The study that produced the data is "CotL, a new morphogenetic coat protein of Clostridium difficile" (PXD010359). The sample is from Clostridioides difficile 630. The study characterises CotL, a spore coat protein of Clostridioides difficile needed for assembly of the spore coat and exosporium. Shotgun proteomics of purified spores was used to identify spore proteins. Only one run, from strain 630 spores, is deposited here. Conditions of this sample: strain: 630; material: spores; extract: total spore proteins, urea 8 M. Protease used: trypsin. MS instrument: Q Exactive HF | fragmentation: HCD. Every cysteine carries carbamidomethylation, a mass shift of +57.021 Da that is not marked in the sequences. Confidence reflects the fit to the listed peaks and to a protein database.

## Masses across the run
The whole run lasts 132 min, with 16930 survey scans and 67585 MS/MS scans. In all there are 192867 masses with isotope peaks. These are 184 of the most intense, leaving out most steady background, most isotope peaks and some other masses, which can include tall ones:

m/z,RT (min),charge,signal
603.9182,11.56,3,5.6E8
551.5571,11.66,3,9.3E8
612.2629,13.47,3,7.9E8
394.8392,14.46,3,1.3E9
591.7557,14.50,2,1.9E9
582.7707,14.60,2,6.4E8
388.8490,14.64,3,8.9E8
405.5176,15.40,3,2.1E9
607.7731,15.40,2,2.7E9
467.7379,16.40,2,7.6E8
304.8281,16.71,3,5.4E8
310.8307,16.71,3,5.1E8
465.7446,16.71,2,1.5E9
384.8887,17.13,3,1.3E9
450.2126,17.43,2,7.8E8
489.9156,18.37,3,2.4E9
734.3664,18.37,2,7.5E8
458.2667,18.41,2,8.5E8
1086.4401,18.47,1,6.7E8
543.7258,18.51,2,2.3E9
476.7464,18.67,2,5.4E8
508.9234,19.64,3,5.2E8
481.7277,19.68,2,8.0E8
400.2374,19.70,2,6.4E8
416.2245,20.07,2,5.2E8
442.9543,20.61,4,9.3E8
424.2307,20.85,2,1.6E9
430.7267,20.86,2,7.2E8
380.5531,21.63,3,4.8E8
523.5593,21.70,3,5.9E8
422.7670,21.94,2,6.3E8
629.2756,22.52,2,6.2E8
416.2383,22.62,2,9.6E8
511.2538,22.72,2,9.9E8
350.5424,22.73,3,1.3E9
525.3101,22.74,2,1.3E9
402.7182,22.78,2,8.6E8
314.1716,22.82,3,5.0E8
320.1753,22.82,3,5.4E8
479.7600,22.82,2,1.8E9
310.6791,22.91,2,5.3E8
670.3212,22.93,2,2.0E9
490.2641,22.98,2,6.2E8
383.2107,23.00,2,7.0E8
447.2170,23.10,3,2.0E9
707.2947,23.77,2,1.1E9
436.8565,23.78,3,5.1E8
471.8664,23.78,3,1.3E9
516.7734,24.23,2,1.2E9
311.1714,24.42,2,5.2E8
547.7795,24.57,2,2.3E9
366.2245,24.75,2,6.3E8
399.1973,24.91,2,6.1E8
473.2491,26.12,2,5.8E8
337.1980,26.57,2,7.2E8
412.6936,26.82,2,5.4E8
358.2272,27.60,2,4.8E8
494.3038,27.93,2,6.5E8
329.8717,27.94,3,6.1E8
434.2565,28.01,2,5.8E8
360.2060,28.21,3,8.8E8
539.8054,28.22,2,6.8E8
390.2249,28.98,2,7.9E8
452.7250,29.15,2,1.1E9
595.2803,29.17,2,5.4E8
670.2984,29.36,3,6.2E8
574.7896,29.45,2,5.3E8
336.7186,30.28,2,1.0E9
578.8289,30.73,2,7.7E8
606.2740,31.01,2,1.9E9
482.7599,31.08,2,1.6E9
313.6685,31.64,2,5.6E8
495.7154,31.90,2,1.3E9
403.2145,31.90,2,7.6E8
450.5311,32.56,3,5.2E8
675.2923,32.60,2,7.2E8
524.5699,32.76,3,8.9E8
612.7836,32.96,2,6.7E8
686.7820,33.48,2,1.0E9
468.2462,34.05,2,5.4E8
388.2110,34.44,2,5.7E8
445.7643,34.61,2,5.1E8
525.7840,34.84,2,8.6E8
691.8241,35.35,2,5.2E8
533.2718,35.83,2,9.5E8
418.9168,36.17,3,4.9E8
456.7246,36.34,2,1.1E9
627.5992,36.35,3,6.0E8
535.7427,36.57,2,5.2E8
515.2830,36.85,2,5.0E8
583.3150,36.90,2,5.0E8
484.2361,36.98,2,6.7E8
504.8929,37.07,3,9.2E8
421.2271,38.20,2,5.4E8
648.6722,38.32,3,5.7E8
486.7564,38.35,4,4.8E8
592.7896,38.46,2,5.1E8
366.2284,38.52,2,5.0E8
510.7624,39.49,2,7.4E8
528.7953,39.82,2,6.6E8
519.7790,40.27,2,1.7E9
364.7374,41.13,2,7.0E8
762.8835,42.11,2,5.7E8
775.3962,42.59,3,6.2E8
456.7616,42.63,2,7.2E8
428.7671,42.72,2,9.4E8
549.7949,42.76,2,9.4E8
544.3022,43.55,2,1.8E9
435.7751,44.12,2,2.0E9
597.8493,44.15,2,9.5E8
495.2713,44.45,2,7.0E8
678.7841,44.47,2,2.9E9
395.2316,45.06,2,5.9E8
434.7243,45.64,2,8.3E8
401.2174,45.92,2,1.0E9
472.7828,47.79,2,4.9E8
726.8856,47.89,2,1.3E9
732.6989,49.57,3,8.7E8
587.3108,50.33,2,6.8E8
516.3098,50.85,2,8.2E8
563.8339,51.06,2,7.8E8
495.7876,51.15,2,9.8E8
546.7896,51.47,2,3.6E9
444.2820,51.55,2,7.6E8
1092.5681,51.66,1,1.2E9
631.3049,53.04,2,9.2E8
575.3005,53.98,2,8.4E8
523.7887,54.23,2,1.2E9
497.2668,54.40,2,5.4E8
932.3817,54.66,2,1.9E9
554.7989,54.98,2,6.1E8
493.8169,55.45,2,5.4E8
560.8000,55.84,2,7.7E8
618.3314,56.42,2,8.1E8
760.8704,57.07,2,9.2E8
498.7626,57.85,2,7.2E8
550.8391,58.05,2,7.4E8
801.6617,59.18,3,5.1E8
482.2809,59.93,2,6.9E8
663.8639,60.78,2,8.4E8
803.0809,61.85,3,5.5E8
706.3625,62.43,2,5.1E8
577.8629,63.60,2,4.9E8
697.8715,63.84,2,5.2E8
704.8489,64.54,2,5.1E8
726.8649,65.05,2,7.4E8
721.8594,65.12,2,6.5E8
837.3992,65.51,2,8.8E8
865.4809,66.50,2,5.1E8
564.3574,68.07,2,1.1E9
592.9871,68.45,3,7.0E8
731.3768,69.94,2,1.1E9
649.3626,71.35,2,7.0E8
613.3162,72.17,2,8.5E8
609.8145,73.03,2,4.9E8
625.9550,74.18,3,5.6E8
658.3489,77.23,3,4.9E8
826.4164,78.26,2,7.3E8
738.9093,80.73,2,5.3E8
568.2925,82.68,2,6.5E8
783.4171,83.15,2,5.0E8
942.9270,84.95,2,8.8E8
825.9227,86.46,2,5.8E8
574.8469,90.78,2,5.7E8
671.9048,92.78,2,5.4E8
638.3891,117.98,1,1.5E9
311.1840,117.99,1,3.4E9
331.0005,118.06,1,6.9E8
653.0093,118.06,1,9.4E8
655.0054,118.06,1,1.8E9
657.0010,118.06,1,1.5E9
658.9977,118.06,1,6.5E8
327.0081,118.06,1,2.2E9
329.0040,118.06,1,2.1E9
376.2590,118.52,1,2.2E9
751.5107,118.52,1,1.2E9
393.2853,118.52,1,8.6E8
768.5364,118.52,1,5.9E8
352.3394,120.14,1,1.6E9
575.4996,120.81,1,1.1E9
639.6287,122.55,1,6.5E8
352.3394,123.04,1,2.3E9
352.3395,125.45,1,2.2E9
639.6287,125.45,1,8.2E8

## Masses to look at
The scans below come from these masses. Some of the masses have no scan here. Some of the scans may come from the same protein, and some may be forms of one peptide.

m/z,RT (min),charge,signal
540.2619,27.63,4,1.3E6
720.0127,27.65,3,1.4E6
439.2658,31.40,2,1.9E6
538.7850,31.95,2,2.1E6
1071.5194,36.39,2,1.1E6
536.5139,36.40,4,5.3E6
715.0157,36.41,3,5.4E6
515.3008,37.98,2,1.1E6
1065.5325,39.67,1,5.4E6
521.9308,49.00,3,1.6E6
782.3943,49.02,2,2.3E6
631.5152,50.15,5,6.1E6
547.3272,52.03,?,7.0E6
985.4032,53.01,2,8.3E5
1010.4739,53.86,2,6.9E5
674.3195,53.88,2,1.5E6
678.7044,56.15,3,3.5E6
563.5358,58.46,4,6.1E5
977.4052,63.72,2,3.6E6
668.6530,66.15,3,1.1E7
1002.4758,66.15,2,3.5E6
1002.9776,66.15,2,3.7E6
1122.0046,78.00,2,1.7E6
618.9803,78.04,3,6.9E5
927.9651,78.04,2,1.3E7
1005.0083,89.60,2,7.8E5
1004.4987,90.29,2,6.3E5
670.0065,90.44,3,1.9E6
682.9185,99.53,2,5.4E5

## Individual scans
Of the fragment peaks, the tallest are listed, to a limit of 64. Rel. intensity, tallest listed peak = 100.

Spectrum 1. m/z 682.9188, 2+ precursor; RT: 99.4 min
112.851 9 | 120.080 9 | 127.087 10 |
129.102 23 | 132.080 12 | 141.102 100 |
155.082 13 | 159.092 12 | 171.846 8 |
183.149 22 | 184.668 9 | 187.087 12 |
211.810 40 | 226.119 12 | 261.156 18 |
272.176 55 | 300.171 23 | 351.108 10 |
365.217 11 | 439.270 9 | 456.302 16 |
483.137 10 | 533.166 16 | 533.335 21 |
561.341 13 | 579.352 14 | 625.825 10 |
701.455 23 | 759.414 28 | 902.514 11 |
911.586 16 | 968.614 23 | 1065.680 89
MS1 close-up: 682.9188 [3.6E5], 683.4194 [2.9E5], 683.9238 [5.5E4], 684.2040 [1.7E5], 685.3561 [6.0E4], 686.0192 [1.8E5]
Fragment annotation:
ion	m/z
y2 +NK	261.156
y6	701.455
y8 +PI	911.586
y8²⁺	456.302
y9 +G	968.614
y10 +P	1065.680
y10²⁺	533.335
b2 +LW	300.171
y1-H2O	129.102
a2	272.176
PG-CO internal	127.087
PG internal	155.082
PGPI internal	365.217
PGPITI internal	579.352
imm W	159.092
Best candidate: LWPGPITIILNK (confidence 90%)
Source protein: Threonylcarbamoyl-AMP synthase (CD630_34820, Q180X9)

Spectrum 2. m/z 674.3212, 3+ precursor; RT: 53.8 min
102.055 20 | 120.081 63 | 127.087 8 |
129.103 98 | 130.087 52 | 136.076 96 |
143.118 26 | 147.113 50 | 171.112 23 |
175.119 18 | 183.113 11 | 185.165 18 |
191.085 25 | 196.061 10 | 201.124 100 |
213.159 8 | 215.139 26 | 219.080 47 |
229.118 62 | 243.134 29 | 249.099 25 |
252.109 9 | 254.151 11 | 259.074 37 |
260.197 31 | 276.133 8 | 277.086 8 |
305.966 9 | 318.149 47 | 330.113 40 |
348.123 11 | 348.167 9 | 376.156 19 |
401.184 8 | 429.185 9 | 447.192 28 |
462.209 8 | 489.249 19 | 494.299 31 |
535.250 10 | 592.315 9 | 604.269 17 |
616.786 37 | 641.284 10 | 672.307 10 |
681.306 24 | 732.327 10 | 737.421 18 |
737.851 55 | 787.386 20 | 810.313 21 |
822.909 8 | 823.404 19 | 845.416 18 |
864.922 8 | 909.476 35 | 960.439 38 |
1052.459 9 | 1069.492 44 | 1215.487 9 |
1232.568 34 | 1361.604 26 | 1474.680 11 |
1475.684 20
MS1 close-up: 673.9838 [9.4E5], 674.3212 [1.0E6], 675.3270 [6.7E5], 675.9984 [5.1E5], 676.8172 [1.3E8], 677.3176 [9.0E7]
Fragment annotation:
ion	m/z
y1 +K	147.113
y2 +L	260.197
y4 +AY	494.299
y6 +KD	737.421
y8 +GD	909.476
y9 +C	1069.492
y9²⁺	535.250
y10 +Y	1232.568
y10²⁺	616.786
y11 +E	1361.604
y11²⁺	681.306
y12 +L	1474.680
y12²⁺	737.851
y13²⁺ +V	787.386
y14²⁺ +A	822.909
b2 +VE	229.118
b3 +M[Oxidation]	376.156
b4 +A	447.192
y1-H2O	129.103
y1-NH3	130.087
y9-NH3	1052.459
y11-H2O²⁺	672.307
b4-H2O	429.185
a2	201.124
AV-CO internal	143.118
AV internal	171.112
VL-CO internal	185.165
M[Oxidation]A-CO internal	191.085
VL internal	213.159
LE-CO internal	215.139
M[Oxidation]A internal	219.080
LE internal	243.134
EM[Oxidation]-H2O internal	259.074
EM[Oxidation] internal	277.086
M[Oxidation]AV internal	318.149
EM[Oxidation]A-H2O internal	330.113
EM[Oxidation]A internal	348.123
imm E	102.055
imm Y	136.076
y14²⁺ isotope	823.404
y12 isotope	1475.684
Best candidate: VEM[Oxidation]AVLEYCGDKDAYLK at M+1 (confidence 99%)
Source protein: Bifunctional carbon monoxide dehydrogenase/acetyl-CoA synthase, delta subunit (CD630_07260, Q189S0)

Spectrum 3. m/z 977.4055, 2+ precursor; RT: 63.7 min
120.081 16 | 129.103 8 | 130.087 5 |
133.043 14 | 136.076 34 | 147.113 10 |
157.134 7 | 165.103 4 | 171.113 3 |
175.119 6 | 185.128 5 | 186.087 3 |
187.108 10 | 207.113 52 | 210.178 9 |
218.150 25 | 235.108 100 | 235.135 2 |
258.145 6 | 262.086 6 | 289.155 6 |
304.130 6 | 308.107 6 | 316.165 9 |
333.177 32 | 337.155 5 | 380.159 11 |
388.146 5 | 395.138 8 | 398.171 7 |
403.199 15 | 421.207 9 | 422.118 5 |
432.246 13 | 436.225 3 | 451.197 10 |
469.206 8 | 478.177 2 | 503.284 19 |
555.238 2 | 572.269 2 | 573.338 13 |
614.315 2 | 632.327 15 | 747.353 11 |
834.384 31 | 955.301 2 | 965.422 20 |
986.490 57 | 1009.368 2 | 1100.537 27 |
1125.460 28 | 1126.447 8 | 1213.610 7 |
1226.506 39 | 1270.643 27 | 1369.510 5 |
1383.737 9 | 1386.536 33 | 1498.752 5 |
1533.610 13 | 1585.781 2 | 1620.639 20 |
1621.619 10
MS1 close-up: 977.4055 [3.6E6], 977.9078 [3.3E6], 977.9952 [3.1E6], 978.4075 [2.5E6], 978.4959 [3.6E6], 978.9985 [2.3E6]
Fragment annotation:
ion	m/z
y1 +K	147.113
y2 +A	218.150
y3 +D	333.177
y4 +V	432.246
y5 +A	503.284
y6 +E	632.327
y7 +D	747.353
y8 +S	834.384
y9 +M	965.422
y10 +C	1125.460
y11 +T	1226.506
y12 +C	1386.536
y13 +F	1533.610
y14 +S	1620.639
b2 +YA	235.108
b4 +VS	421.207
b14	1621.619
y1-H2O	129.103
y1-NH3	130.087
y6-H2O	614.315
y12-NH3	1369.510
b3-H2O	316.165
b4-H2O	403.199
a2	207.113
AV internal	171.113
VS internal	187.108
AVS internal	258.145
CT internal	262.086
FC internal	308.107
SFC internal	395.138
CTC internal	422.118
imm F	120.081
imm C(cam)	133.043
imm Y	136.076
Best candidate: YAVSFCTCMSDEAVDAK (confidence 99%)
Source protein: Bifunctional carbon monoxide dehydrogenase/acetyl-CoA synthase, delta subunit (CD630_07260, Q189S0)
Further peaks fit a co-eluting peptide: AIANSDLGLNPSNDGEVIR, 2+, precursor 978.00. Ions: y1 175.119, b2 185.128, b6 572.269, y5 573.338, y9 986.490, y10 1100.537, y12 1270.643, y14 1498.752, y15 1585.781

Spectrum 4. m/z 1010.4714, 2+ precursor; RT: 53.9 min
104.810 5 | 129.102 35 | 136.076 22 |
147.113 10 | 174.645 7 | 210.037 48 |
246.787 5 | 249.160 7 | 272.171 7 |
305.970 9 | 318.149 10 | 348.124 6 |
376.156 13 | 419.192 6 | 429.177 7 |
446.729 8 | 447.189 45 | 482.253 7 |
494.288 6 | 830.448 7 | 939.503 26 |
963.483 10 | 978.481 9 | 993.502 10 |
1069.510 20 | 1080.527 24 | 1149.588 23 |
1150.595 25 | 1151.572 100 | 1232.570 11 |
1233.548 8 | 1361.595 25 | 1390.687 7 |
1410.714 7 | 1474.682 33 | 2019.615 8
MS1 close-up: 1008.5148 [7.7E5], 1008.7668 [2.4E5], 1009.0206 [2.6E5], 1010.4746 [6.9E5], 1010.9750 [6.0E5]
Fragment annotation:
ion	m/z
y1 +K	147.113
y4 +AYL	494.288
y9	1069.510
y10 +Y	1232.570
y11 +E	1361.595
y12 +L	1474.682
b3 +VEM[Oxidation]	376.156
b4 +A	447.189
y1-H2O	129.102
y8-NH3²⁺	446.729
b4-H2O	429.177
a4	419.192
M[Oxidation]AV internal	318.149
EM[Oxidation]A internal	348.124
imm Y	136.076
Best candidate: VEM[Oxidation]AVLEYCGDKDAYLK (confidence 99%)
Source protein: Bifunctional carbon monoxide dehydrogenase/acetyl-CoA synthase, delta subunit (CD630_07260, Q189S0)

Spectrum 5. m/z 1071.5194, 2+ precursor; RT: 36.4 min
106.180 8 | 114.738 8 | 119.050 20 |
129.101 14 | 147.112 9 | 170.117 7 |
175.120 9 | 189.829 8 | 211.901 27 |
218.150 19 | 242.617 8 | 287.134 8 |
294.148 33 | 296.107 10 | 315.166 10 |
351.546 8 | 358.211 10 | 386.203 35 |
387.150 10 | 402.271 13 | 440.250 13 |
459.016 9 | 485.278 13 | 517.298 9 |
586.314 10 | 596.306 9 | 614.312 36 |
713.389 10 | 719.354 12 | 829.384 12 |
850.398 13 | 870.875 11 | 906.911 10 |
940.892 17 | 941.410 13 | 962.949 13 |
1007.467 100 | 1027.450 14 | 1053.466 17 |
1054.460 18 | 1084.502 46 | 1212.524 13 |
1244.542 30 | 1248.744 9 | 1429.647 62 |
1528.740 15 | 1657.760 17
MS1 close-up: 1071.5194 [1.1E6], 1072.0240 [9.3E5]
Fragment annotation:
ion	m/z
y1 +K	147.112
y2 +A	218.150
y4 +AI	402.271
y5 +D	517.298
y7 +SD	719.354
y8 +M	850.398
y10 +PH	1084.502
y11 +C	1244.542
y13 +GK	1429.647
y14 +V	1528.740
y15 +E	1657.760
y15²⁺	829.384
b4	315.166
b5 +A	386.203
b6 +V	485.278
b7 +E	614.312
b8 +V	713.389
b17²⁺	870.875
b19²⁺ +AI	962.949
y1-H2O	129.101
b7-H2O	596.306
a5	358.211
a7	586.314
ASGA internal	287.134
Best candidate: VASGAVEVGKCPHMSDDAIAK (confidence 99%)
Source protein: Bifunctional carbon monoxide dehydrogenase/acetyl-CoA synthase, delta subunit (CD630_07260, Q189S0)

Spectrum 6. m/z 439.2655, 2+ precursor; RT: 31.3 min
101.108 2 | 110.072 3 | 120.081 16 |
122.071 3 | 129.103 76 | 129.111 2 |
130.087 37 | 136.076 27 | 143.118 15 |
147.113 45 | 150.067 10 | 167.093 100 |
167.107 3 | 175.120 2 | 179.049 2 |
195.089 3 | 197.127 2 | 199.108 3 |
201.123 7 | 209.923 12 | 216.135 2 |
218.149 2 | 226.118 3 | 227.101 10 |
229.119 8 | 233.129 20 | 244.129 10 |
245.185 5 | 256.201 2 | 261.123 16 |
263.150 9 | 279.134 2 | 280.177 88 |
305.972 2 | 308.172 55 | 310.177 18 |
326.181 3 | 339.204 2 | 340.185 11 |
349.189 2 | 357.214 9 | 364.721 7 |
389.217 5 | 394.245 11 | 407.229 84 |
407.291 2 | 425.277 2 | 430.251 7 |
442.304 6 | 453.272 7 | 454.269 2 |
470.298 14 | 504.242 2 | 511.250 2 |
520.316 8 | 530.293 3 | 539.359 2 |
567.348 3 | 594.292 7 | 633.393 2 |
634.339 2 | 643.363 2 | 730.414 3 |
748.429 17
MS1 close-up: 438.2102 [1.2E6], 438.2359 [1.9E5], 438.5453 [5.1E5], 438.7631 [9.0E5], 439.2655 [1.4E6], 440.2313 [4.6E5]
Fragment annotation:
ion	m/z
y1 +K	147.113
y2 +Y	310.177
y3 +P	407.229
y4 +I	520.316
y5 +I	633.393
y6 +D	748.429
b2 +KD	244.129
b3 +I	357.214
b4 +I	470.298
b5 +P	567.348
b6 +Y	730.414
y1-H2O	129.103
y1-NH3	130.087
y3-H2O	389.217
b2-H2O	226.118
b2-NH3	227.101
b3-H2O	339.204
b3-NH3	340.185
b4-NH3	453.272
a1	101.108
a2	216.135
a4	442.304
a5	539.359
p-NH3²⁺	430.251
imm Y	136.076
Best candidate: KDIIPYK at M+1 (confidence 99%)
Source protein: Threonylcarbamoyl-AMP synthase (CD630_34820, Q180X9)

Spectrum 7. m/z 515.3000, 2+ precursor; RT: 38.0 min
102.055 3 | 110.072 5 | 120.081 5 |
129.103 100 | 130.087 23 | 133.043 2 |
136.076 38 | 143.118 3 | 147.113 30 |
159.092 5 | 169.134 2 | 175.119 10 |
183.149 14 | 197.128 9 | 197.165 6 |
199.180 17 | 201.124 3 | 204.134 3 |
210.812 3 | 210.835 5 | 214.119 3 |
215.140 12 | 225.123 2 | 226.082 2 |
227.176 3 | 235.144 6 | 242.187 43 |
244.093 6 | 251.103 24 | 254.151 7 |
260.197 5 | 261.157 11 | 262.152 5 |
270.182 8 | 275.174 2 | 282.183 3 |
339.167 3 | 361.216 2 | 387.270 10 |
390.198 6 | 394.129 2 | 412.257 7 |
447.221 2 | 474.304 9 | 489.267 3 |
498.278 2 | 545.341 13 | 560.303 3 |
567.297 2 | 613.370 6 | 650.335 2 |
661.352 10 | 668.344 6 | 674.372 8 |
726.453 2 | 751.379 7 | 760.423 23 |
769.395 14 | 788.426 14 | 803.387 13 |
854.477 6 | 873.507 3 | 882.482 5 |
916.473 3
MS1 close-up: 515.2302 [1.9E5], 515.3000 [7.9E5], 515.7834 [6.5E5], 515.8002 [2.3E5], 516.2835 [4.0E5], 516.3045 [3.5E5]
Fragment annotation: nothing assigned
Best candidate: no reliable match

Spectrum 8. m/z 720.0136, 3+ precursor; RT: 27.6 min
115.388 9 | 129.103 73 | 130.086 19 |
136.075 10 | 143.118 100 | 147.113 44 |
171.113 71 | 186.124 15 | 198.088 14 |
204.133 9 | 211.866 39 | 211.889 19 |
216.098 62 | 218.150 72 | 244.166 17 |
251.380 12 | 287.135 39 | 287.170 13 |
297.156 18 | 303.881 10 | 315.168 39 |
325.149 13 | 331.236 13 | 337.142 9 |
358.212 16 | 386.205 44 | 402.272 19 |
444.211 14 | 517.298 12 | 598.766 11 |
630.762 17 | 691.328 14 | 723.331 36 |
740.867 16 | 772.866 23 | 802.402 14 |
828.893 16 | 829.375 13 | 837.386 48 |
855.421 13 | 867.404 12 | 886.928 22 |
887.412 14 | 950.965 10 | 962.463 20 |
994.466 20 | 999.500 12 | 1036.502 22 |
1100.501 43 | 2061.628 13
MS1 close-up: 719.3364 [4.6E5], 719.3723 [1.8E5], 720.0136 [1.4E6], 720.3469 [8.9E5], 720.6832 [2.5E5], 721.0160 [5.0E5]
Against scan 5, the neutral mass is about 15.99 Da heavier. The peaks in common include that scan's b4, b5, y1, y2, y4 and y5. Moved by the same mass, divided by the ion's charge: scan 5's y10 to 1100.501, y15²⁺ to 837.386.
Fragment annotation:
ion	m/z
y1 +K	147.113
y2 +A	218.150
y3 +I	331.236
y4 +A	402.272
y5 +D	517.298
y10	1100.501
y13²⁺ +GKC	723.331
y14²⁺ +V	772.866
y15²⁺ +E	837.386
y16²⁺ +V	886.928
y19²⁺ +SGA	994.466
b2 +VA	171.113
b4 +SG	315.168
b5 +A	386.205
y1-H2O	129.103
y1-NH3	130.086
y10-CH4SO	1036.502
y13-CH4SO²⁺	691.328
y14-CH4SO²⁺	740.867
y19-CH4SO²⁺	962.463
b4-H2O	297.156
a2	143.118
a4	287.170
a5	358.212
GK internal	186.124
ASG-H2O internal	198.088
ASG internal	216.098
ASGA internal	287.135
Best candidate: VASGAVEVGKCPHM[Oxidation]SDDAIAK (confidence 99%)
Source protein: Bifunctional carbon monoxide dehydrogenase/acetyl-CoA synthase, delta subunit (CD630_07260, Q189S0)

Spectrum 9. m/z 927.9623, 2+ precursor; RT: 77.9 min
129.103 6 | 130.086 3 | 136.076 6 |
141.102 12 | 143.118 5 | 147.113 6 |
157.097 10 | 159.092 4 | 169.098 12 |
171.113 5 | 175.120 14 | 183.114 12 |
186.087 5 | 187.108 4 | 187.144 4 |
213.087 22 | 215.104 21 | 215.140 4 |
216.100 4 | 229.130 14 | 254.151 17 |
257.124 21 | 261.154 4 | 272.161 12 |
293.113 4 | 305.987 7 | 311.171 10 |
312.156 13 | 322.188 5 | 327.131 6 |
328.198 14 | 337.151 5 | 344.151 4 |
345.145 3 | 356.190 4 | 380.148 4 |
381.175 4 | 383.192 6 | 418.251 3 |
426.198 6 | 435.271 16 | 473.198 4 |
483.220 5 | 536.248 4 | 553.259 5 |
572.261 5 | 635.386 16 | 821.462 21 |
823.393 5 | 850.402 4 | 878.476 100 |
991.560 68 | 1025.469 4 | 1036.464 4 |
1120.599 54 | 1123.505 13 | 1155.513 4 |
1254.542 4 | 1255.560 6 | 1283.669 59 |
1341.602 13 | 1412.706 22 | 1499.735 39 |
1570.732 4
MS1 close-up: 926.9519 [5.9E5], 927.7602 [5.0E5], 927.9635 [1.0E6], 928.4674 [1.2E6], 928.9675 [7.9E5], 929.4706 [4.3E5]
Fragment annotation:
ion	m/z
y1 +R	175.120
y2 +F	322.188
y3 +L	435.271
y5 +TV	635.386
y7 +GE	821.462
y8 +G	878.476
y9 +L	991.560
y10 +E	1120.599
y11 +Y	1283.669
y12 +E	1412.706
y13 +S	1499.735
b2 +VG	157.097
b5 +AGA	356.190
b7 +SE	572.261
y3-NH3	418.251
a2	129.103
a5	328.198
LG-CO internal	143.118
LG internal	171.113
GAG internal	186.087
GAS internal	216.100
GAGA internal	257.124
EY internal	293.113
SEY internal	380.148
imm Y	136.076
Best candidate: VGAGASEYELGGETVLFR (confidence 99%)
Source protein: Bifunctional carbon monoxide dehydrogenase/acetyl-CoA synthase, delta subunit (CD630_07260, Q189S0)

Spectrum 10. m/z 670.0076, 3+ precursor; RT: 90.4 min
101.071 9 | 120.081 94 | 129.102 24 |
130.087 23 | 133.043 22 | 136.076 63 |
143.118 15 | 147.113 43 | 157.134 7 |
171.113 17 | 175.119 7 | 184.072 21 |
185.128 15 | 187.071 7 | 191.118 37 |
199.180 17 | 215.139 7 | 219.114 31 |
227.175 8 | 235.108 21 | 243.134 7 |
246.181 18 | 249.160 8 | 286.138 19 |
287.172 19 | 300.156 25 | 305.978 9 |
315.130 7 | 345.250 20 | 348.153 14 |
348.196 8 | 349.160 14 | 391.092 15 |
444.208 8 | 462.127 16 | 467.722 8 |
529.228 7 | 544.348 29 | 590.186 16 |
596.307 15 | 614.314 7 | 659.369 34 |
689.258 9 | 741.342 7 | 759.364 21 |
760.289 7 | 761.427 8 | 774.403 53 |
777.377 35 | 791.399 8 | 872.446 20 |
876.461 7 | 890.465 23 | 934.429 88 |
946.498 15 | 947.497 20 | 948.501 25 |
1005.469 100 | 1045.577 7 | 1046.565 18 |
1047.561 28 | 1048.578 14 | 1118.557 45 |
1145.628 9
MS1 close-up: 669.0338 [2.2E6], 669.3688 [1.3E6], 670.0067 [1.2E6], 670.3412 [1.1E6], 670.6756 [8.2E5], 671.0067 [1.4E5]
Fragment annotation:
ion	m/z
y1 +K	147.113
y2 +V	246.181
y3 +V	345.250
y5 +AQ	544.348
y6 +D	659.369
y7 +D	774.403
y8 +C	934.429
y8²⁺	467.722
y9 +A	1005.469
y10 +L	1118.557
b5	444.208
b7 +VA	614.314
b8 +Y	777.377
b9 +I	890.465
y1-H2O	129.102
y1-NH3	130.087
b3-H2O	184.072
b7-H2O	596.307
b8-H2O	759.364
b9-H2O	872.446
GL-CO internal	143.118
LA-CO internal	157.134
GL internal	171.113
LA internal	185.128
DA internal	187.071
IL-CO internal	199.180
LE-CO internal	215.139
IL internal	227.175
AY internal	235.108
LE internal	243.134
GLE internal	300.156
DAQ internal	315.130
CDD internal	391.092
ACDD internal	462.127
imm Q	101.071
imm C(cam)	133.043
imm Y	136.076
Best candidate: GSGLEVAYILACDDAQVVK (confidence 99%)
Source protein: Bifunctional carbon monoxide dehydrogenase/acetyl-CoA synthase, delta subunit (CD630_07260, Q189S0)

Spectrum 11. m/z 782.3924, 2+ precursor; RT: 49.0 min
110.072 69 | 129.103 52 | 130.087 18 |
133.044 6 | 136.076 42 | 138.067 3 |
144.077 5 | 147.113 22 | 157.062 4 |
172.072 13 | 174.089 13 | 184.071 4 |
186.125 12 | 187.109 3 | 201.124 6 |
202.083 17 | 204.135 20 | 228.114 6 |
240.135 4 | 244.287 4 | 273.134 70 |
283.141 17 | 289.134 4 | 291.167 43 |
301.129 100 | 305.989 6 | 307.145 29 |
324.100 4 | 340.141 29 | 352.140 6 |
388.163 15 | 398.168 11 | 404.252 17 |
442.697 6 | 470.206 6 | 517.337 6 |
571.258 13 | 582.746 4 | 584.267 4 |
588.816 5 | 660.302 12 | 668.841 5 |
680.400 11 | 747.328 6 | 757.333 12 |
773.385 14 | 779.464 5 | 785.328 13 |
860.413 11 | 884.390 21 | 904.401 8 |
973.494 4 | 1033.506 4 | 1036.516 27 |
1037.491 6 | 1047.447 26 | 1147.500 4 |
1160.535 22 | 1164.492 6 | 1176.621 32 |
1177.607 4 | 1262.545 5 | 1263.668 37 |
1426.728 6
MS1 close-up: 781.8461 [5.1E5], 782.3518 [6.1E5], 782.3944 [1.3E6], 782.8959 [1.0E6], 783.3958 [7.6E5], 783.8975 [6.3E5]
Fragment annotation:
ion	m/z
y1 +K	147.113
y2 +G	204.135
y3 +S	291.167
y4 +I	404.252
y5 +I	517.337
y6 +Y	680.400
y7 +V	779.464
y11	1176.621
y11²⁺	588.816
y12 +S	1263.668
y13 +Y	1426.728
b2 +HY	301.129
b3 +S	388.163
b7	785.328
b8 +V	884.390
b8²⁺	442.697
b9 +Y	1047.447
b10 +I	1160.535
y1-H2O	129.103
y1-NH3	130.087
y2-H2O	186.125
y2-NH3	187.109
a2	273.134
p-H2O²⁺	773.385
IS internal	201.124
PNA internal	283.141
PNAD internal	398.168
PNADVY internal	660.302
imm H	110.072
imm Y	136.076
Best candidate: HYSPNADVYIISGK (confidence 99%)
Source protein: Threonylcarbamoyl-AMP synthase (CD630_34820, Q180X9)
Further peaks fit a co-eluting peptide: NSVDDKFWTYCK, 2+, precursor 781.85. Ions: b2 202.083, y2 307.145, y3 470.206, y4 571.258, y5 757.333, y6 904.401, y9 1262.545

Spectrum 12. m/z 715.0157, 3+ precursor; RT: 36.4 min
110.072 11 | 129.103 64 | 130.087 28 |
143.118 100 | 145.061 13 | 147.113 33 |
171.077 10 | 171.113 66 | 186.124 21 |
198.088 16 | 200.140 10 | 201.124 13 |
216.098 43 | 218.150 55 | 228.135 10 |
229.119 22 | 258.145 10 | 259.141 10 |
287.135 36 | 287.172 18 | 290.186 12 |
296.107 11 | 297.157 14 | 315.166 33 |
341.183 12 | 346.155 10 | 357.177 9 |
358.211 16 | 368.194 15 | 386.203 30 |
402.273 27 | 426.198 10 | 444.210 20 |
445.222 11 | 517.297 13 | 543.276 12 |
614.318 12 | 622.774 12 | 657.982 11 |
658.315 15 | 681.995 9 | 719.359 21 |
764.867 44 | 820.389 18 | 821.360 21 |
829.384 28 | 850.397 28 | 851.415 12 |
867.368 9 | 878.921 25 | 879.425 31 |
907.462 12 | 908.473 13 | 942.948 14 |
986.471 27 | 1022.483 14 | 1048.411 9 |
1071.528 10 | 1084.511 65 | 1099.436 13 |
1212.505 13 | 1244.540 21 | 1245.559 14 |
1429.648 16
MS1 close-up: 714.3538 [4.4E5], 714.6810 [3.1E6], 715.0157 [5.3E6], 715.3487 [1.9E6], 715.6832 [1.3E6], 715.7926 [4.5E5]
Fragment annotation:
ion	m/z
y1 +K	147.113
y2 +A	218.150
y4 +AI	402.273
y5 +D	517.297
y7 +SD	719.359
y8 +M	850.397
y10 +PH	1084.511
y11 +C	1244.540
y11²⁺	622.774
y13 +GK	1429.648
y14²⁺ +V	764.867
y15²⁺ +E	829.384
y16²⁺ +V	878.921
y18²⁺ +GA	942.948
y19²⁺ +S	986.471
y19³⁺	657.982
b2 +VA	171.113
b3 +S	258.145
b4 +G	315.166
b5 +A	386.203
b7 +VE	614.318
y1-H2O	129.103
y1-NH3	130.087
y2-H2O	200.140
y2-NH3	201.124
y15-H2O²⁺	820.389
b4-H2O	297.157
b5-H2O	368.194
a2	143.118
a4	287.172
a5	358.211
p²⁺	1071.528
SG internal	145.061
GK internal	186.124
ASG-H2O internal	198.088
ASG internal	216.098
GAV internal	228.135
VE internal	229.119
ASGA internal	287.135
GKC internal	346.155
GAVE internal	357.177
VGKC internal	445.222
imm H	110.072
y19³⁺ isotope	658.315
y16²⁺ isotope	879.425
Best candidate: VASGAVEVGKCPHMSDDAIAK at M+1 (confidence 99%)
Source protein: Bifunctional carbon monoxide dehydrogenase/acetyl-CoA synthase, delta subunit (CD630_07260, Q189S0)

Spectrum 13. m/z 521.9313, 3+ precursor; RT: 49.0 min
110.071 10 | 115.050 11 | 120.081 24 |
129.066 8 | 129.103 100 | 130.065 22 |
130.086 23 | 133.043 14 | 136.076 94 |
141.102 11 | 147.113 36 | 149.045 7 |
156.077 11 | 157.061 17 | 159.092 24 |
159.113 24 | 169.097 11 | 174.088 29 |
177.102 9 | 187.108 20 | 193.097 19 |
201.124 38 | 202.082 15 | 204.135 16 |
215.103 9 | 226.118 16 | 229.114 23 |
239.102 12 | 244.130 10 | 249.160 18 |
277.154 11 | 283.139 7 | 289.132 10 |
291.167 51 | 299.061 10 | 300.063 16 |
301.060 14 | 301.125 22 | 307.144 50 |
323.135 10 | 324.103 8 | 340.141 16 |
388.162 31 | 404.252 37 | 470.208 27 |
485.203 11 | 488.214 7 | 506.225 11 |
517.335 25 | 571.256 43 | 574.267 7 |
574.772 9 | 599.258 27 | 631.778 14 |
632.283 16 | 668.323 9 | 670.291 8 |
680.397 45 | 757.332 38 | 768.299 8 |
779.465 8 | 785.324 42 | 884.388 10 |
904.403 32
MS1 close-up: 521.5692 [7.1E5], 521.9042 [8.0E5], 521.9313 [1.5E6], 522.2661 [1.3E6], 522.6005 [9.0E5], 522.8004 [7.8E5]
Same neutral mass as scan 11, at another charge and at about the same time. Shared peaks include scan 11's b8, y1, y2, y3, y4, y5, y6 and y7.
Fragment annotation:
ion	m/z
y1 +K	147.113
y2 +G	204.135
y3 +S	291.167
y4 +I	404.252
y5 +I	517.335
y6 +Y	680.397
y7 +V	779.465
b2 +HY	301.125
b3 +S	388.162
b5 +PN	599.258
b6 +A	670.291
b7 +D	785.324
b8 +V	884.388
y1-H2O	129.103
y1-NH3	130.086
y2-NH3	187.108
b7-NH3	768.299
PNA internal	283.139
imm H	110.071
imm Y	136.076
Best candidate: HYSPNADVYIISGK (confidence 99%)
Source protein: Threonylcarbamoyl-AMP synthase (CD630_34820, Q180X9)
Further peaks fit a co-eluting peptide: NSVDDKFWTYCK, 3+, precursor 521.57. Ions: b2 202.082, y2 307.144, y3 470.208, y4 571.256, y5 757.332, y6 904.403

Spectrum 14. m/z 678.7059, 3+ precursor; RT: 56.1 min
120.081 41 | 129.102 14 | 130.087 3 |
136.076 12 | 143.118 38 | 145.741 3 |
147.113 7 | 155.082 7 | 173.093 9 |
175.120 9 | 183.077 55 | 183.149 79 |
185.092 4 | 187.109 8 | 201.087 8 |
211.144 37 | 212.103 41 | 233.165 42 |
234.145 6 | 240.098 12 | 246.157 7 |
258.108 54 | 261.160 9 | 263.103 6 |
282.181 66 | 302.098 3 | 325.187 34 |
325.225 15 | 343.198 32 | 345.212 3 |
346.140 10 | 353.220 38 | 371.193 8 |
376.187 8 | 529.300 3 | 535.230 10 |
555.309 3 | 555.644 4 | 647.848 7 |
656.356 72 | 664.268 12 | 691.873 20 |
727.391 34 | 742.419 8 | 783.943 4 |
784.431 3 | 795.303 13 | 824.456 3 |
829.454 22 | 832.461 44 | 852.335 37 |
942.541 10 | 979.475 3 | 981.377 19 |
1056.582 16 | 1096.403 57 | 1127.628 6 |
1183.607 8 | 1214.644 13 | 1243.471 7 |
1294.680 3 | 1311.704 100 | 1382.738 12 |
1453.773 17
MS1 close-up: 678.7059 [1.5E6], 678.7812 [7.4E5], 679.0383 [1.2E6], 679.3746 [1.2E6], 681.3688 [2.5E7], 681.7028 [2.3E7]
Fragment annotation:
ion	m/z
y1 +K	147.113
y3 +PT	345.212
y5 +PS	529.300
y7 +GR	742.419
y8 +S	829.454
y9 +I	942.541
y10 +N	1056.582
y11 +A	1127.628
y12 +S	1214.644
y13 +P	1311.704
y13²⁺	656.356
y14 +A	1382.738
y14²⁺	691.873
y15 +A	1453.773
y15²⁺	727.391
y17²⁺ +PI	832.461
b2 +EA	201.087
b3 +G	258.108
b4 +I	371.193
y1-H2O	129.102
y1-NH3	130.087
y11-H2O²⁺	555.309
y13-NH3	1294.680
y13-NH3²⁺	647.848
b2-H2O	183.077
b3-H2O	240.098
a2	173.093
a4	343.198
IP-CO internal	183.149
PS internal	185.092
IP internal	211.144
PIA internal	282.181
PIAA internal	353.220
Best candidate: EAGIPIAAPSANISGRPSPTK (confidence 99%)
Source protein: Threonylcarbamoyl-AMP synthase (CD630_34820, Q180X9)
Further peaks fit a co-eluting peptide: LFDEGMECEAR, 2+, precursor 678.78. Ions: y1 175.120, y2 246.157, b2 261.160, b3 376.187, y4 535.230, y5 664.268, y7 852.335, y8 981.377, y9 1096.403, y10 1243.471

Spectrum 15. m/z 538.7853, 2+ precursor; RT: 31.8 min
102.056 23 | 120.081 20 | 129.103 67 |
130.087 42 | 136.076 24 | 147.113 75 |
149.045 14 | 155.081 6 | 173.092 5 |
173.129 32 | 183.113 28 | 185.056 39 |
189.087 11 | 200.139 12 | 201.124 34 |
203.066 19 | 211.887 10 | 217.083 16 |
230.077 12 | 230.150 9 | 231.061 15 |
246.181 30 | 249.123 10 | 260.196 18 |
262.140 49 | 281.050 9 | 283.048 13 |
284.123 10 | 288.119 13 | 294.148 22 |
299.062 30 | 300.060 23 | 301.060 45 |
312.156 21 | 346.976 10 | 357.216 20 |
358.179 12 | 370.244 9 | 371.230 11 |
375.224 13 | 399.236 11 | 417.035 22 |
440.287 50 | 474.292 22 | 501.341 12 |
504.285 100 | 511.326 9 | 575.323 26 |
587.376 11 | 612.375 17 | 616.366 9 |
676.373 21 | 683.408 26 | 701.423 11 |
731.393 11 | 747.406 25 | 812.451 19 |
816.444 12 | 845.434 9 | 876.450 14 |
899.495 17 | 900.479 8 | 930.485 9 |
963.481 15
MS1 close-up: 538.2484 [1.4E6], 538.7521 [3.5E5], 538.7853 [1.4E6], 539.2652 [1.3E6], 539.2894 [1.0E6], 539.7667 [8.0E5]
Fragment annotation:
ion	m/z
y1 +K	147.113
y2 +M[Oxidation]	294.148
y4 +PL	504.285
y5 +A	575.323
y6 +T	676.373
y7 +A	747.406
y8 +E	876.450
y9 +S	963.481
b2 +LS	201.124
y1-H2O	129.103
y1-NH3	130.087
y2-CH4SO	230.150
y4-CH4SO	440.287
y5-CH4SO	511.326
y6-CH4SO	612.375
y7-CH4SO	683.408
y8-CH4SO	812.451
b2-H2O	183.113
b3-H2O	312.156
a2	173.129
SEA internal	288.119
PLM[Oxidation] internal	358.179
imm E	102.056
Best candidate: LSEATAPLM[Oxidation]K (confidence 99%)
Source protein: Bifunctional carbon monoxide dehydrogenase/acetyl-CoA synthase, delta subunit (CD630_07260, Q189S0)

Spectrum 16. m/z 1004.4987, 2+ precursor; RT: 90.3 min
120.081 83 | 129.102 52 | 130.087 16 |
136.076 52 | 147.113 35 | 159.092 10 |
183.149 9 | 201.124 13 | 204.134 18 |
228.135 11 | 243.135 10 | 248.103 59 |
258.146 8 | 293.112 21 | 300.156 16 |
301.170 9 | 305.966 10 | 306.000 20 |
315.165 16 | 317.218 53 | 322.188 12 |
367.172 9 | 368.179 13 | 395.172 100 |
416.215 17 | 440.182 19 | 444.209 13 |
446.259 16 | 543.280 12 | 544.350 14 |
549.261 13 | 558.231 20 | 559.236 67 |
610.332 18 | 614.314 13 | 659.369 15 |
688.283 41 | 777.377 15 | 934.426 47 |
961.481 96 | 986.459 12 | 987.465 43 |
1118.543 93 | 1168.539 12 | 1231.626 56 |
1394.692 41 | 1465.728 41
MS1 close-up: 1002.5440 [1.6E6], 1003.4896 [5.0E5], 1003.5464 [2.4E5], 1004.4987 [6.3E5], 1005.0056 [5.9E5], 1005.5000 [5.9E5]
The same neutral mass as scan 10, at another charge and at about the same time. The peaks in common include that scan's b5, b7, b8, y1, y5, y6, y8 and y10.
Fragment annotation:
ion	m/z
y1 +K	147.113
y5	544.350
y6 +D	659.369
y8 +CD	934.426
y10 +LA	1118.543
y11 +I	1231.626
y12 +Y	1394.692
y13 +A	1465.728
b4	315.165
b5 +E	444.209
b6 +V	543.280
b7 +A	614.314
b8 +Y	777.377
y1-H2O	129.102
y1-NH3	130.087
y9-H2O	987.465
a5	416.215
SGL internal	258.146
GLE internal	300.156
imm Y	136.076
Best candidate: GSGLEVAYILACDDAQVVK (confidence 90%)
Source protein: Bifunctional carbon monoxide dehydrogenase/acetyl-CoA synthase, delta subunit (CD630_07260, Q189S0)

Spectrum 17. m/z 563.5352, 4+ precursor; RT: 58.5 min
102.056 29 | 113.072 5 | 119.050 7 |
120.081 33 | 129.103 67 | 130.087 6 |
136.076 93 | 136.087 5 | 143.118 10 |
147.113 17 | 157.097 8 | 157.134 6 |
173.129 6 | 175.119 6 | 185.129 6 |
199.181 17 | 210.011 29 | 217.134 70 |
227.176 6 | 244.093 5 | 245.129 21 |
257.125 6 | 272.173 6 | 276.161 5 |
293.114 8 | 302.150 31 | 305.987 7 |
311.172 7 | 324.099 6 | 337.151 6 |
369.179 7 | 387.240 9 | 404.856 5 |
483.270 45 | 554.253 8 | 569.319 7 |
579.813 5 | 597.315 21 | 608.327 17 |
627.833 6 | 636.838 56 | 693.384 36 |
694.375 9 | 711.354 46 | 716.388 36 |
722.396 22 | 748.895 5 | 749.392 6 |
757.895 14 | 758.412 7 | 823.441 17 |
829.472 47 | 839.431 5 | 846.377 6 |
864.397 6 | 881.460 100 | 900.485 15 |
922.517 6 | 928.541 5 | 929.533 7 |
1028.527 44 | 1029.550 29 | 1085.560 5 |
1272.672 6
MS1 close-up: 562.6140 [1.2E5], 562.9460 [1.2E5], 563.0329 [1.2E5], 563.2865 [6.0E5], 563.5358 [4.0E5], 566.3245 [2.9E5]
Fragment annotation:
ion	m/z
y1 +K	147.113
y4 +RHE	569.319
y5 +F	716.388
y6 +L	829.472
y7 +V	928.541
y9²⁺ +ET	579.813
y10²⁺ +G	608.327
y11 +G	1272.672
y11²⁺	636.838
y12²⁺ +L	693.384
y13²⁺ +E	757.895
y14²⁺ +Y	839.431
b2 +VG	157.097
y1-NH3	130.087
y4-H2O²⁺	276.161
y11-H2O²⁺	627.833
y13-H2O²⁺	748.895
y13-NH3²⁺	749.392
b7-H2O	554.253
b9-H2O	846.377
a2	129.103
GGE internal	244.093
GAGA internal	257.125
EY internal	293.114
imm E	102.056
imm F	120.081
imm Y	136.076
Best candidate: VGAGASEYELGGETVLFRHEK at M+2 (confidence 99%)
Source protein: Bifunctional carbon monoxide dehydrogenase/acetyl-CoA synthase, delta subunit (CD630_07260, Q189S0)

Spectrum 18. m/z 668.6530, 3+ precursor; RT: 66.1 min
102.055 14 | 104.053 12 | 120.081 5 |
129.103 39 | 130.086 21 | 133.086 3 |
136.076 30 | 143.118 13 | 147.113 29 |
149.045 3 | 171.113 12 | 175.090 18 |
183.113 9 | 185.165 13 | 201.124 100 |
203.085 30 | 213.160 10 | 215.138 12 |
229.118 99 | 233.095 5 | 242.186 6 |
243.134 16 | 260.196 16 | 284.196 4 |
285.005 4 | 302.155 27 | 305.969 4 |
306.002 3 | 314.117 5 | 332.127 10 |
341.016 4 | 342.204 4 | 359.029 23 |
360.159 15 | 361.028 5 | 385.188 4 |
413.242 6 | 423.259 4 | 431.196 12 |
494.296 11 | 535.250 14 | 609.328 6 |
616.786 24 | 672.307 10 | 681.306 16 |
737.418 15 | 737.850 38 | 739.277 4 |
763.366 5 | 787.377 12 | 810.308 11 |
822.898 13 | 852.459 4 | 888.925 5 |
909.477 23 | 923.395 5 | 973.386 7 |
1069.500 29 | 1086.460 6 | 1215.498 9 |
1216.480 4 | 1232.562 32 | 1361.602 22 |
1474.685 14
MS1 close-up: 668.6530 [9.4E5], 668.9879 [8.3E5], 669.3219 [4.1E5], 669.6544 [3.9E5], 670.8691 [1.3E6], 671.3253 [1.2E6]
Relative to scan 4, this peptide measures about 15.99 Da lighter. The peaks in common include that scan's y1, y4, y9, y10, y11 and y12. Shifted by that mass: scan 4's b3 to 360.159, b4 to 431.196.
Fragment annotation:
ion	m/z
y1 +K	147.113
y2 +L	260.196
y3 +Y	423.259
y4 +A	494.296
y5 +D	609.328
y6 +K	737.418
y7 +D	852.459
y8 +G	909.477
y9 +C	1069.500
y9²⁺	535.250
y10 +Y	1232.562
y10²⁺	616.786
y11 +E	1361.602
y11²⁺	681.306
y12 +L	1474.685
y12²⁺	737.850
y13²⁺ +V	787.377
y14²⁺ +A	822.898
b2 +VE	229.118
b3 +M	360.159
b4 +A	431.196
y1-H2O	129.103
y1-NH3	130.086
y2-H2O	242.186
y11-H2O²⁺	672.307
a2	201.124
AV-CO internal	143.118
AV internal	171.113
MA-CO internal	175.090
VL-CO internal	185.165
MA internal	203.085
VL internal	213.160
LE-CO internal	215.138
LE internal	243.134
AVL internal	284.196
MAV internal	302.155
EMA-H2O internal	314.117
EMA internal	332.127
VLE internal	342.204
AVLE internal	413.242
imm E	102.055
imm M	104.053
imm Y	136.076
Best candidate: VEMAVLEYCGDKDAYLK (confidence 99%)
Source protein: Bifunctional carbon monoxide dehydrogenase/acetyl-CoA synthase, delta subunit (CD630_07260, Q189S0)

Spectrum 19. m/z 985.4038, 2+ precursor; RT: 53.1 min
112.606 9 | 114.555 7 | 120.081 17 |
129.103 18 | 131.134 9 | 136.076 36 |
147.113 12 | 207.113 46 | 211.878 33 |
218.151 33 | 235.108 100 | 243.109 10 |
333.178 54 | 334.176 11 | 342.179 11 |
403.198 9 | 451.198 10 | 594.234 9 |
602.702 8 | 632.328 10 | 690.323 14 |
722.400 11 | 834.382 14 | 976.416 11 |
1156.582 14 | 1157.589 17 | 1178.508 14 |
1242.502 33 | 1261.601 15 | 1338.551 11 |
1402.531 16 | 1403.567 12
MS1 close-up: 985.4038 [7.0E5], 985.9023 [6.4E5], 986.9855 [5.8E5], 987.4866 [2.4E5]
Against scan 3, this peptide measures about 16.00 Da heavier. Recurring here: scan 3's b2, y1, y2, y3, y6 and y8. Shifted by that mass: scan 3's y11 to 1242.502, y12 to 1402.531.
Fragment annotation:
ion	m/z
y1 +K	147.113
y2 +A	218.151
y3 +D	333.178
y6 +EAV	632.328
y8 +SD	834.382
y11 +TCM[Oxidation]	1242.502
y12 +C	1402.531
b2 +YA	235.108
b3 +V	334.176
y1-H2O	129.103
y11-CH4SO	1178.508
b4-H2O	403.198
a2	207.113
imm F	120.081
imm Y	136.076
Best candidate: YAVSFCTCM[Oxidation]SDEAVDAK (confidence 99%)
Source protein: Bifunctional carbon monoxide dehydrogenase/acetyl-CoA synthase, delta subunit (CD630_07260, Q189S0)

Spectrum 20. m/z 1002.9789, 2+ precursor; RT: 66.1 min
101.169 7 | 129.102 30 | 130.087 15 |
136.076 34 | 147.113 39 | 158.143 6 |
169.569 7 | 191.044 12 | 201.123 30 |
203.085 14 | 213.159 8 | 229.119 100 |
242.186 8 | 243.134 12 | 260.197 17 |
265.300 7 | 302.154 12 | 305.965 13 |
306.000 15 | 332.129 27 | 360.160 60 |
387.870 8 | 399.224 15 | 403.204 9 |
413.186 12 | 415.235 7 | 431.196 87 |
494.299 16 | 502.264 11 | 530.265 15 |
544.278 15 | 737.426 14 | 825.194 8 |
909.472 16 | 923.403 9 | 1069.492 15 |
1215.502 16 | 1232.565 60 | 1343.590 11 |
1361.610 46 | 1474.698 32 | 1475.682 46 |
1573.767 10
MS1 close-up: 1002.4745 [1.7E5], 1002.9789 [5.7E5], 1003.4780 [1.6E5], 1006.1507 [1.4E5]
Fragment annotation:
ion	m/z
y1 +K	147.113
y2 +L	260.197
y4 +AY	494.299
y6 +KD	737.426
y8 +GD	909.472
y9 +C	1069.492
y10 +Y	1232.565
y11 +E	1361.610
y12 +L	1474.698
y13 +V	1573.767
b2 +VE	229.119
b3 +M	360.160
b4 +A	431.196
b5 +V	530.265
y1-H2O	129.102
y1-NH3	130.087
y2-H2O	242.186
y11-H2O	1343.590
b4-H2O	413.186
a2	201.123
a4	403.204
MA internal	203.085
VL internal	213.159
LE internal	243.134
MAV internal	302.154
EMA internal	332.129
MAVL internal	415.235
imm Y	136.076
Best candidate: VEMAVLEYCGDKDAYLK at M+1 (confidence 99%)
Source protein: Bifunctional carbon monoxide dehydrogenase/acetyl-CoA synthase, delta subunit (CD630_07260, Q189S0)

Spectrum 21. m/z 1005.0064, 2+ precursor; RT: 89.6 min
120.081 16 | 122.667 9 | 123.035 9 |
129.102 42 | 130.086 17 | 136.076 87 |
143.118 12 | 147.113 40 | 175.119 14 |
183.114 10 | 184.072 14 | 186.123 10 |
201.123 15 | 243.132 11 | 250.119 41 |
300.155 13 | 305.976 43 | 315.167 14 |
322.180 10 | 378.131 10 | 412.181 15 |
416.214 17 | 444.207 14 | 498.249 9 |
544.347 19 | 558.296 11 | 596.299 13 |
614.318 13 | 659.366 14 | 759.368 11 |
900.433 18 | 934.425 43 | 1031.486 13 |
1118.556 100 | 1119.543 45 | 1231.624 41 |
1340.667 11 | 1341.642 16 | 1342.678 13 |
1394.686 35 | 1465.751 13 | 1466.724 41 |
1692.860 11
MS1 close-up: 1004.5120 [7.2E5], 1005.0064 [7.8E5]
Fragment annotation:
ion	m/z
y1 +K	147.113
y5	544.347
y6 +D	659.366
y8 +CD	934.425
y10 +LA	1118.556
y11 +I	1231.624
y12 +Y	1394.686
y13 +A	1465.751
b4	315.167
b5 +E	444.207
b7 +VA	614.318
y1-H2O	129.102
y1-NH3	130.086
b3-H2O	184.072
b7-H2O	596.299
b8-H2O	759.368
a5	416.214
LE internal	243.132
GLE internal	300.155
imm Y	136.076
Best candidate: GSGLEVAYILACDDAQVVK at M+1 (confidence 99%)
Source protein: Bifunctional carbon monoxide dehydrogenase/acetyl-CoA synthase, delta subunit (CD630_07260, Q189S0)

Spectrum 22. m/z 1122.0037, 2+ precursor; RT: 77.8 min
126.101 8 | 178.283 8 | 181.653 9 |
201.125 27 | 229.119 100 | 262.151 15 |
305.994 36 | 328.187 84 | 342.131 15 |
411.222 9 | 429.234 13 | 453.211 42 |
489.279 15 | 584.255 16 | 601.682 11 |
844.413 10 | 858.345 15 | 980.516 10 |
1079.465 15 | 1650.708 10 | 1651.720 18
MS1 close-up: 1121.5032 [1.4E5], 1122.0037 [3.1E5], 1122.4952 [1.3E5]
Fragment annotation: nothing assigned
Best candidate: none found

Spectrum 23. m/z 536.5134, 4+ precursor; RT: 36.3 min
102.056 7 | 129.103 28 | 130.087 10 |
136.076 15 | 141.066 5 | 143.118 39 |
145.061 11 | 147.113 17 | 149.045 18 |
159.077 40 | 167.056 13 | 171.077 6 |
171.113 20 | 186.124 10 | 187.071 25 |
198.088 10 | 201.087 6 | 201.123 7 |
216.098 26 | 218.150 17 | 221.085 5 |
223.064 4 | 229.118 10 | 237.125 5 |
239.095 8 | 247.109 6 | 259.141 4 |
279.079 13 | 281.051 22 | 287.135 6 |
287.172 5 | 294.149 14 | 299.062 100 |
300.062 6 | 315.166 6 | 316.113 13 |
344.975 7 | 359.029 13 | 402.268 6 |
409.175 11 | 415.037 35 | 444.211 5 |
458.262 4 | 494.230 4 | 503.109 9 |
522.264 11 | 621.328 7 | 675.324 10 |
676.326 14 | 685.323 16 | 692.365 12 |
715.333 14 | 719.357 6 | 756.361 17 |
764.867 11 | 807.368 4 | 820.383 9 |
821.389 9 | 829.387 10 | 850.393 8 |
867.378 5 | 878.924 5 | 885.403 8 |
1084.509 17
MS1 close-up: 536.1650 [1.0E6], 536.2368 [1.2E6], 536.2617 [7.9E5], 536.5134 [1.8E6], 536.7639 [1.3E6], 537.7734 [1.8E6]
Fragment annotation:
ion	m/z
y1 +K	147.113
y2 +A	218.150
y4 +AI	402.268
y7 +SDD	719.357
y8 +M	850.393
y9²⁺ +H	494.230
y10 +P	1084.509
y13²⁺ +GKC	715.333
y14²⁺ +V	764.867
y15²⁺ +E	829.387
y16²⁺ +V	878.924
b2 +VA	171.113
b4 +SG	315.166
y1-H2O	129.103
y1-NH3	130.087
y2-NH3	201.123
y15-H2O²⁺	820.383
a2	143.118
a4	287.172
ASG-H2O internal	198.088
ASG internal	216.098
ASGA internal	287.135
imm E	102.056
Best candidate: VASGAVEVGKCPHMSDDAIAK at M+1 (confidence 99%)
Source protein: Bifunctional carbon monoxide dehydrogenase/acetyl-CoA synthase, delta subunit (CD630_07260, Q189S0)

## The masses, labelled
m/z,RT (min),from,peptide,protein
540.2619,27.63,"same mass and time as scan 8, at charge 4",VASGAVEVGKCPHM[Oxidation]SDDAIAK,"Bifunctional carbon monoxide dehydrogenase/acetyl-CoA synthase, delta subunit (Q189S0)"
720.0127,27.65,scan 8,VASGAVEVGKCPHM[Oxidation]SDDAIAK,"Bifunctional carbon monoxide dehydrogenase/acetyl-CoA synthase, delta subunit (Q189S0)"
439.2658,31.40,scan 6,KDIIPYK at M+1,Threonylcarbamoyl-AMP synthase (Q180X9)
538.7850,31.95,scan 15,LSEATAPLM[Oxidation]K,"Bifunctional carbon monoxide dehydrogenase/acetyl-CoA synthase, delta subunit (Q189S0)"
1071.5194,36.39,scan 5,VASGAVEVGKCPHMSDDAIAK,"Bifunctional carbon monoxide dehydrogenase/acetyl-CoA synthase, delta subunit (Q189S0)"
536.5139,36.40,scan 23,VASGAVEVGKCPHMSDDAIAK at M+1,"Bifunctional carbon monoxide dehydrogenase/acetyl-CoA synthase, delta subunit (Q189S0)"
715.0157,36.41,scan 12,VASGAVEVGKCPHMSDDAIAK at M+1,"Bifunctional carbon monoxide dehydrogenase/acetyl-CoA synthase, delta subunit (Q189S0)"
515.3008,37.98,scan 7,unknown,-
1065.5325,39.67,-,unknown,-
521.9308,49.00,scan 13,HYSPNADVYIISGK,Threonylcarbamoyl-AMP synthase (Q180X9)
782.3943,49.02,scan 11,HYSPNADVYIISGK,Threonylcarbamoyl-AMP synthase (Q180X9)
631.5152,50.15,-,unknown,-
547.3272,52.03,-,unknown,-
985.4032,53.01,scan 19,YAVSFCTCM[Oxidation]SDEAVDAK,"Bifunctional carbon monoxide dehydrogenase/acetyl-CoA synthase, delta subunit (Q189S0)"
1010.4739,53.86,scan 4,VEM[Oxidation]AVLEYCGDKDAYLK,"Bifunctional carbon monoxide dehydrogenase/acetyl-CoA synthase, delta subunit (Q189S0)"
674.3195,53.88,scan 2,VEM[Oxidation]AVLEYCGDKDAYLK at M+1,"Bifunctional carbon monoxide dehydrogenase/acetyl-CoA synthase, delta subunit (Q189S0)"
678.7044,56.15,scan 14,EAGIPIAAPSANISGRPSPTK,Threonylcarbamoyl-AMP synthase (Q180X9)
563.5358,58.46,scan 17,VGAGASEYELGGETVLFRHEK at M+2,"Bifunctional carbon monoxide dehydrogenase/acetyl-CoA synthase, delta subunit (Q189S0)"
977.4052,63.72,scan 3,YAVSFCTCMSDEAVDAK,"Bifunctional carbon monoxide dehydrogenase/acetyl-CoA synthase, delta subunit (Q189S0)"
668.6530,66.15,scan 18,VEMAVLEYCGDKDAYLK,"Bifunctional carbon monoxide dehydrogenase/acetyl-CoA synthase, delta subunit (Q189S0)"
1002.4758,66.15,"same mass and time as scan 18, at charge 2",VEMAVLEYCGDKDAYLK,"Bifunctional carbon monoxide dehydrogenase/acetyl-CoA synthase, delta subunit (Q189S0)"
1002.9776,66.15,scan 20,VEMAVLEYCGDKDAYLK at M+1,"Bifunctional carbon monoxide dehydrogenase/acetyl-CoA synthase, delta subunit (Q189S0)"
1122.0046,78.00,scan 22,unknown,-
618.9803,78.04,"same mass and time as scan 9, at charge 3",VGAGASEYELGGETVLFR,"Bifunctional carbon monoxide dehydrogenase/acetyl-CoA synthase, delta subunit (Q189S0)"
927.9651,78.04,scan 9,VGAGASEYELGGETVLFR,"Bifunctional carbon monoxide dehydrogenase/acetyl-CoA synthase, delta subunit (Q189S0)"
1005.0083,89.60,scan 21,GSGLEVAYILACDDAQVVK at M+1,"Bifunctional carbon monoxide dehydrogenase/acetyl-CoA synthase, delta subunit (Q189S0)"
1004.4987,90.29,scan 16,GSGLEVAYILACDDAQVVK,"Bifunctional carbon monoxide dehydrogenase/acetyl-CoA synthase, delta subunit (Q189S0)"
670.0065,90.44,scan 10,GSGLEVAYILACDDAQVVK,"Bifunctional carbon monoxide dehydrogenase/acetyl-CoA synthase, delta subunit (Q189S0)"
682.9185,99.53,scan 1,LWPGPITIILNK,Threonylcarbamoyl-AMP synthase (Q180X9)

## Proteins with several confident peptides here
- Scans 1, 6, 11, 13 and 14: 4 peptides of Threonylcarbamoyl-AMP synthase (CD630_34820, Q180X9). These scans cover residues 94-112, 136-156 and 237-250 of its 346 residues.
- Scans 2, 3, 4, 5, 8, 9, 10, 12, 15, 16, 17, 18, 19, 20, 21 and 23: 7 peptides of Bifunctional carbon monoxide dehydrogenase/acetyl-CoA synthase, delta subunit (CD630_07260, Q189S0). These scans cover residues 32-62, 66-86, 94-110, 128-144 and 151-169 of its 455 residues.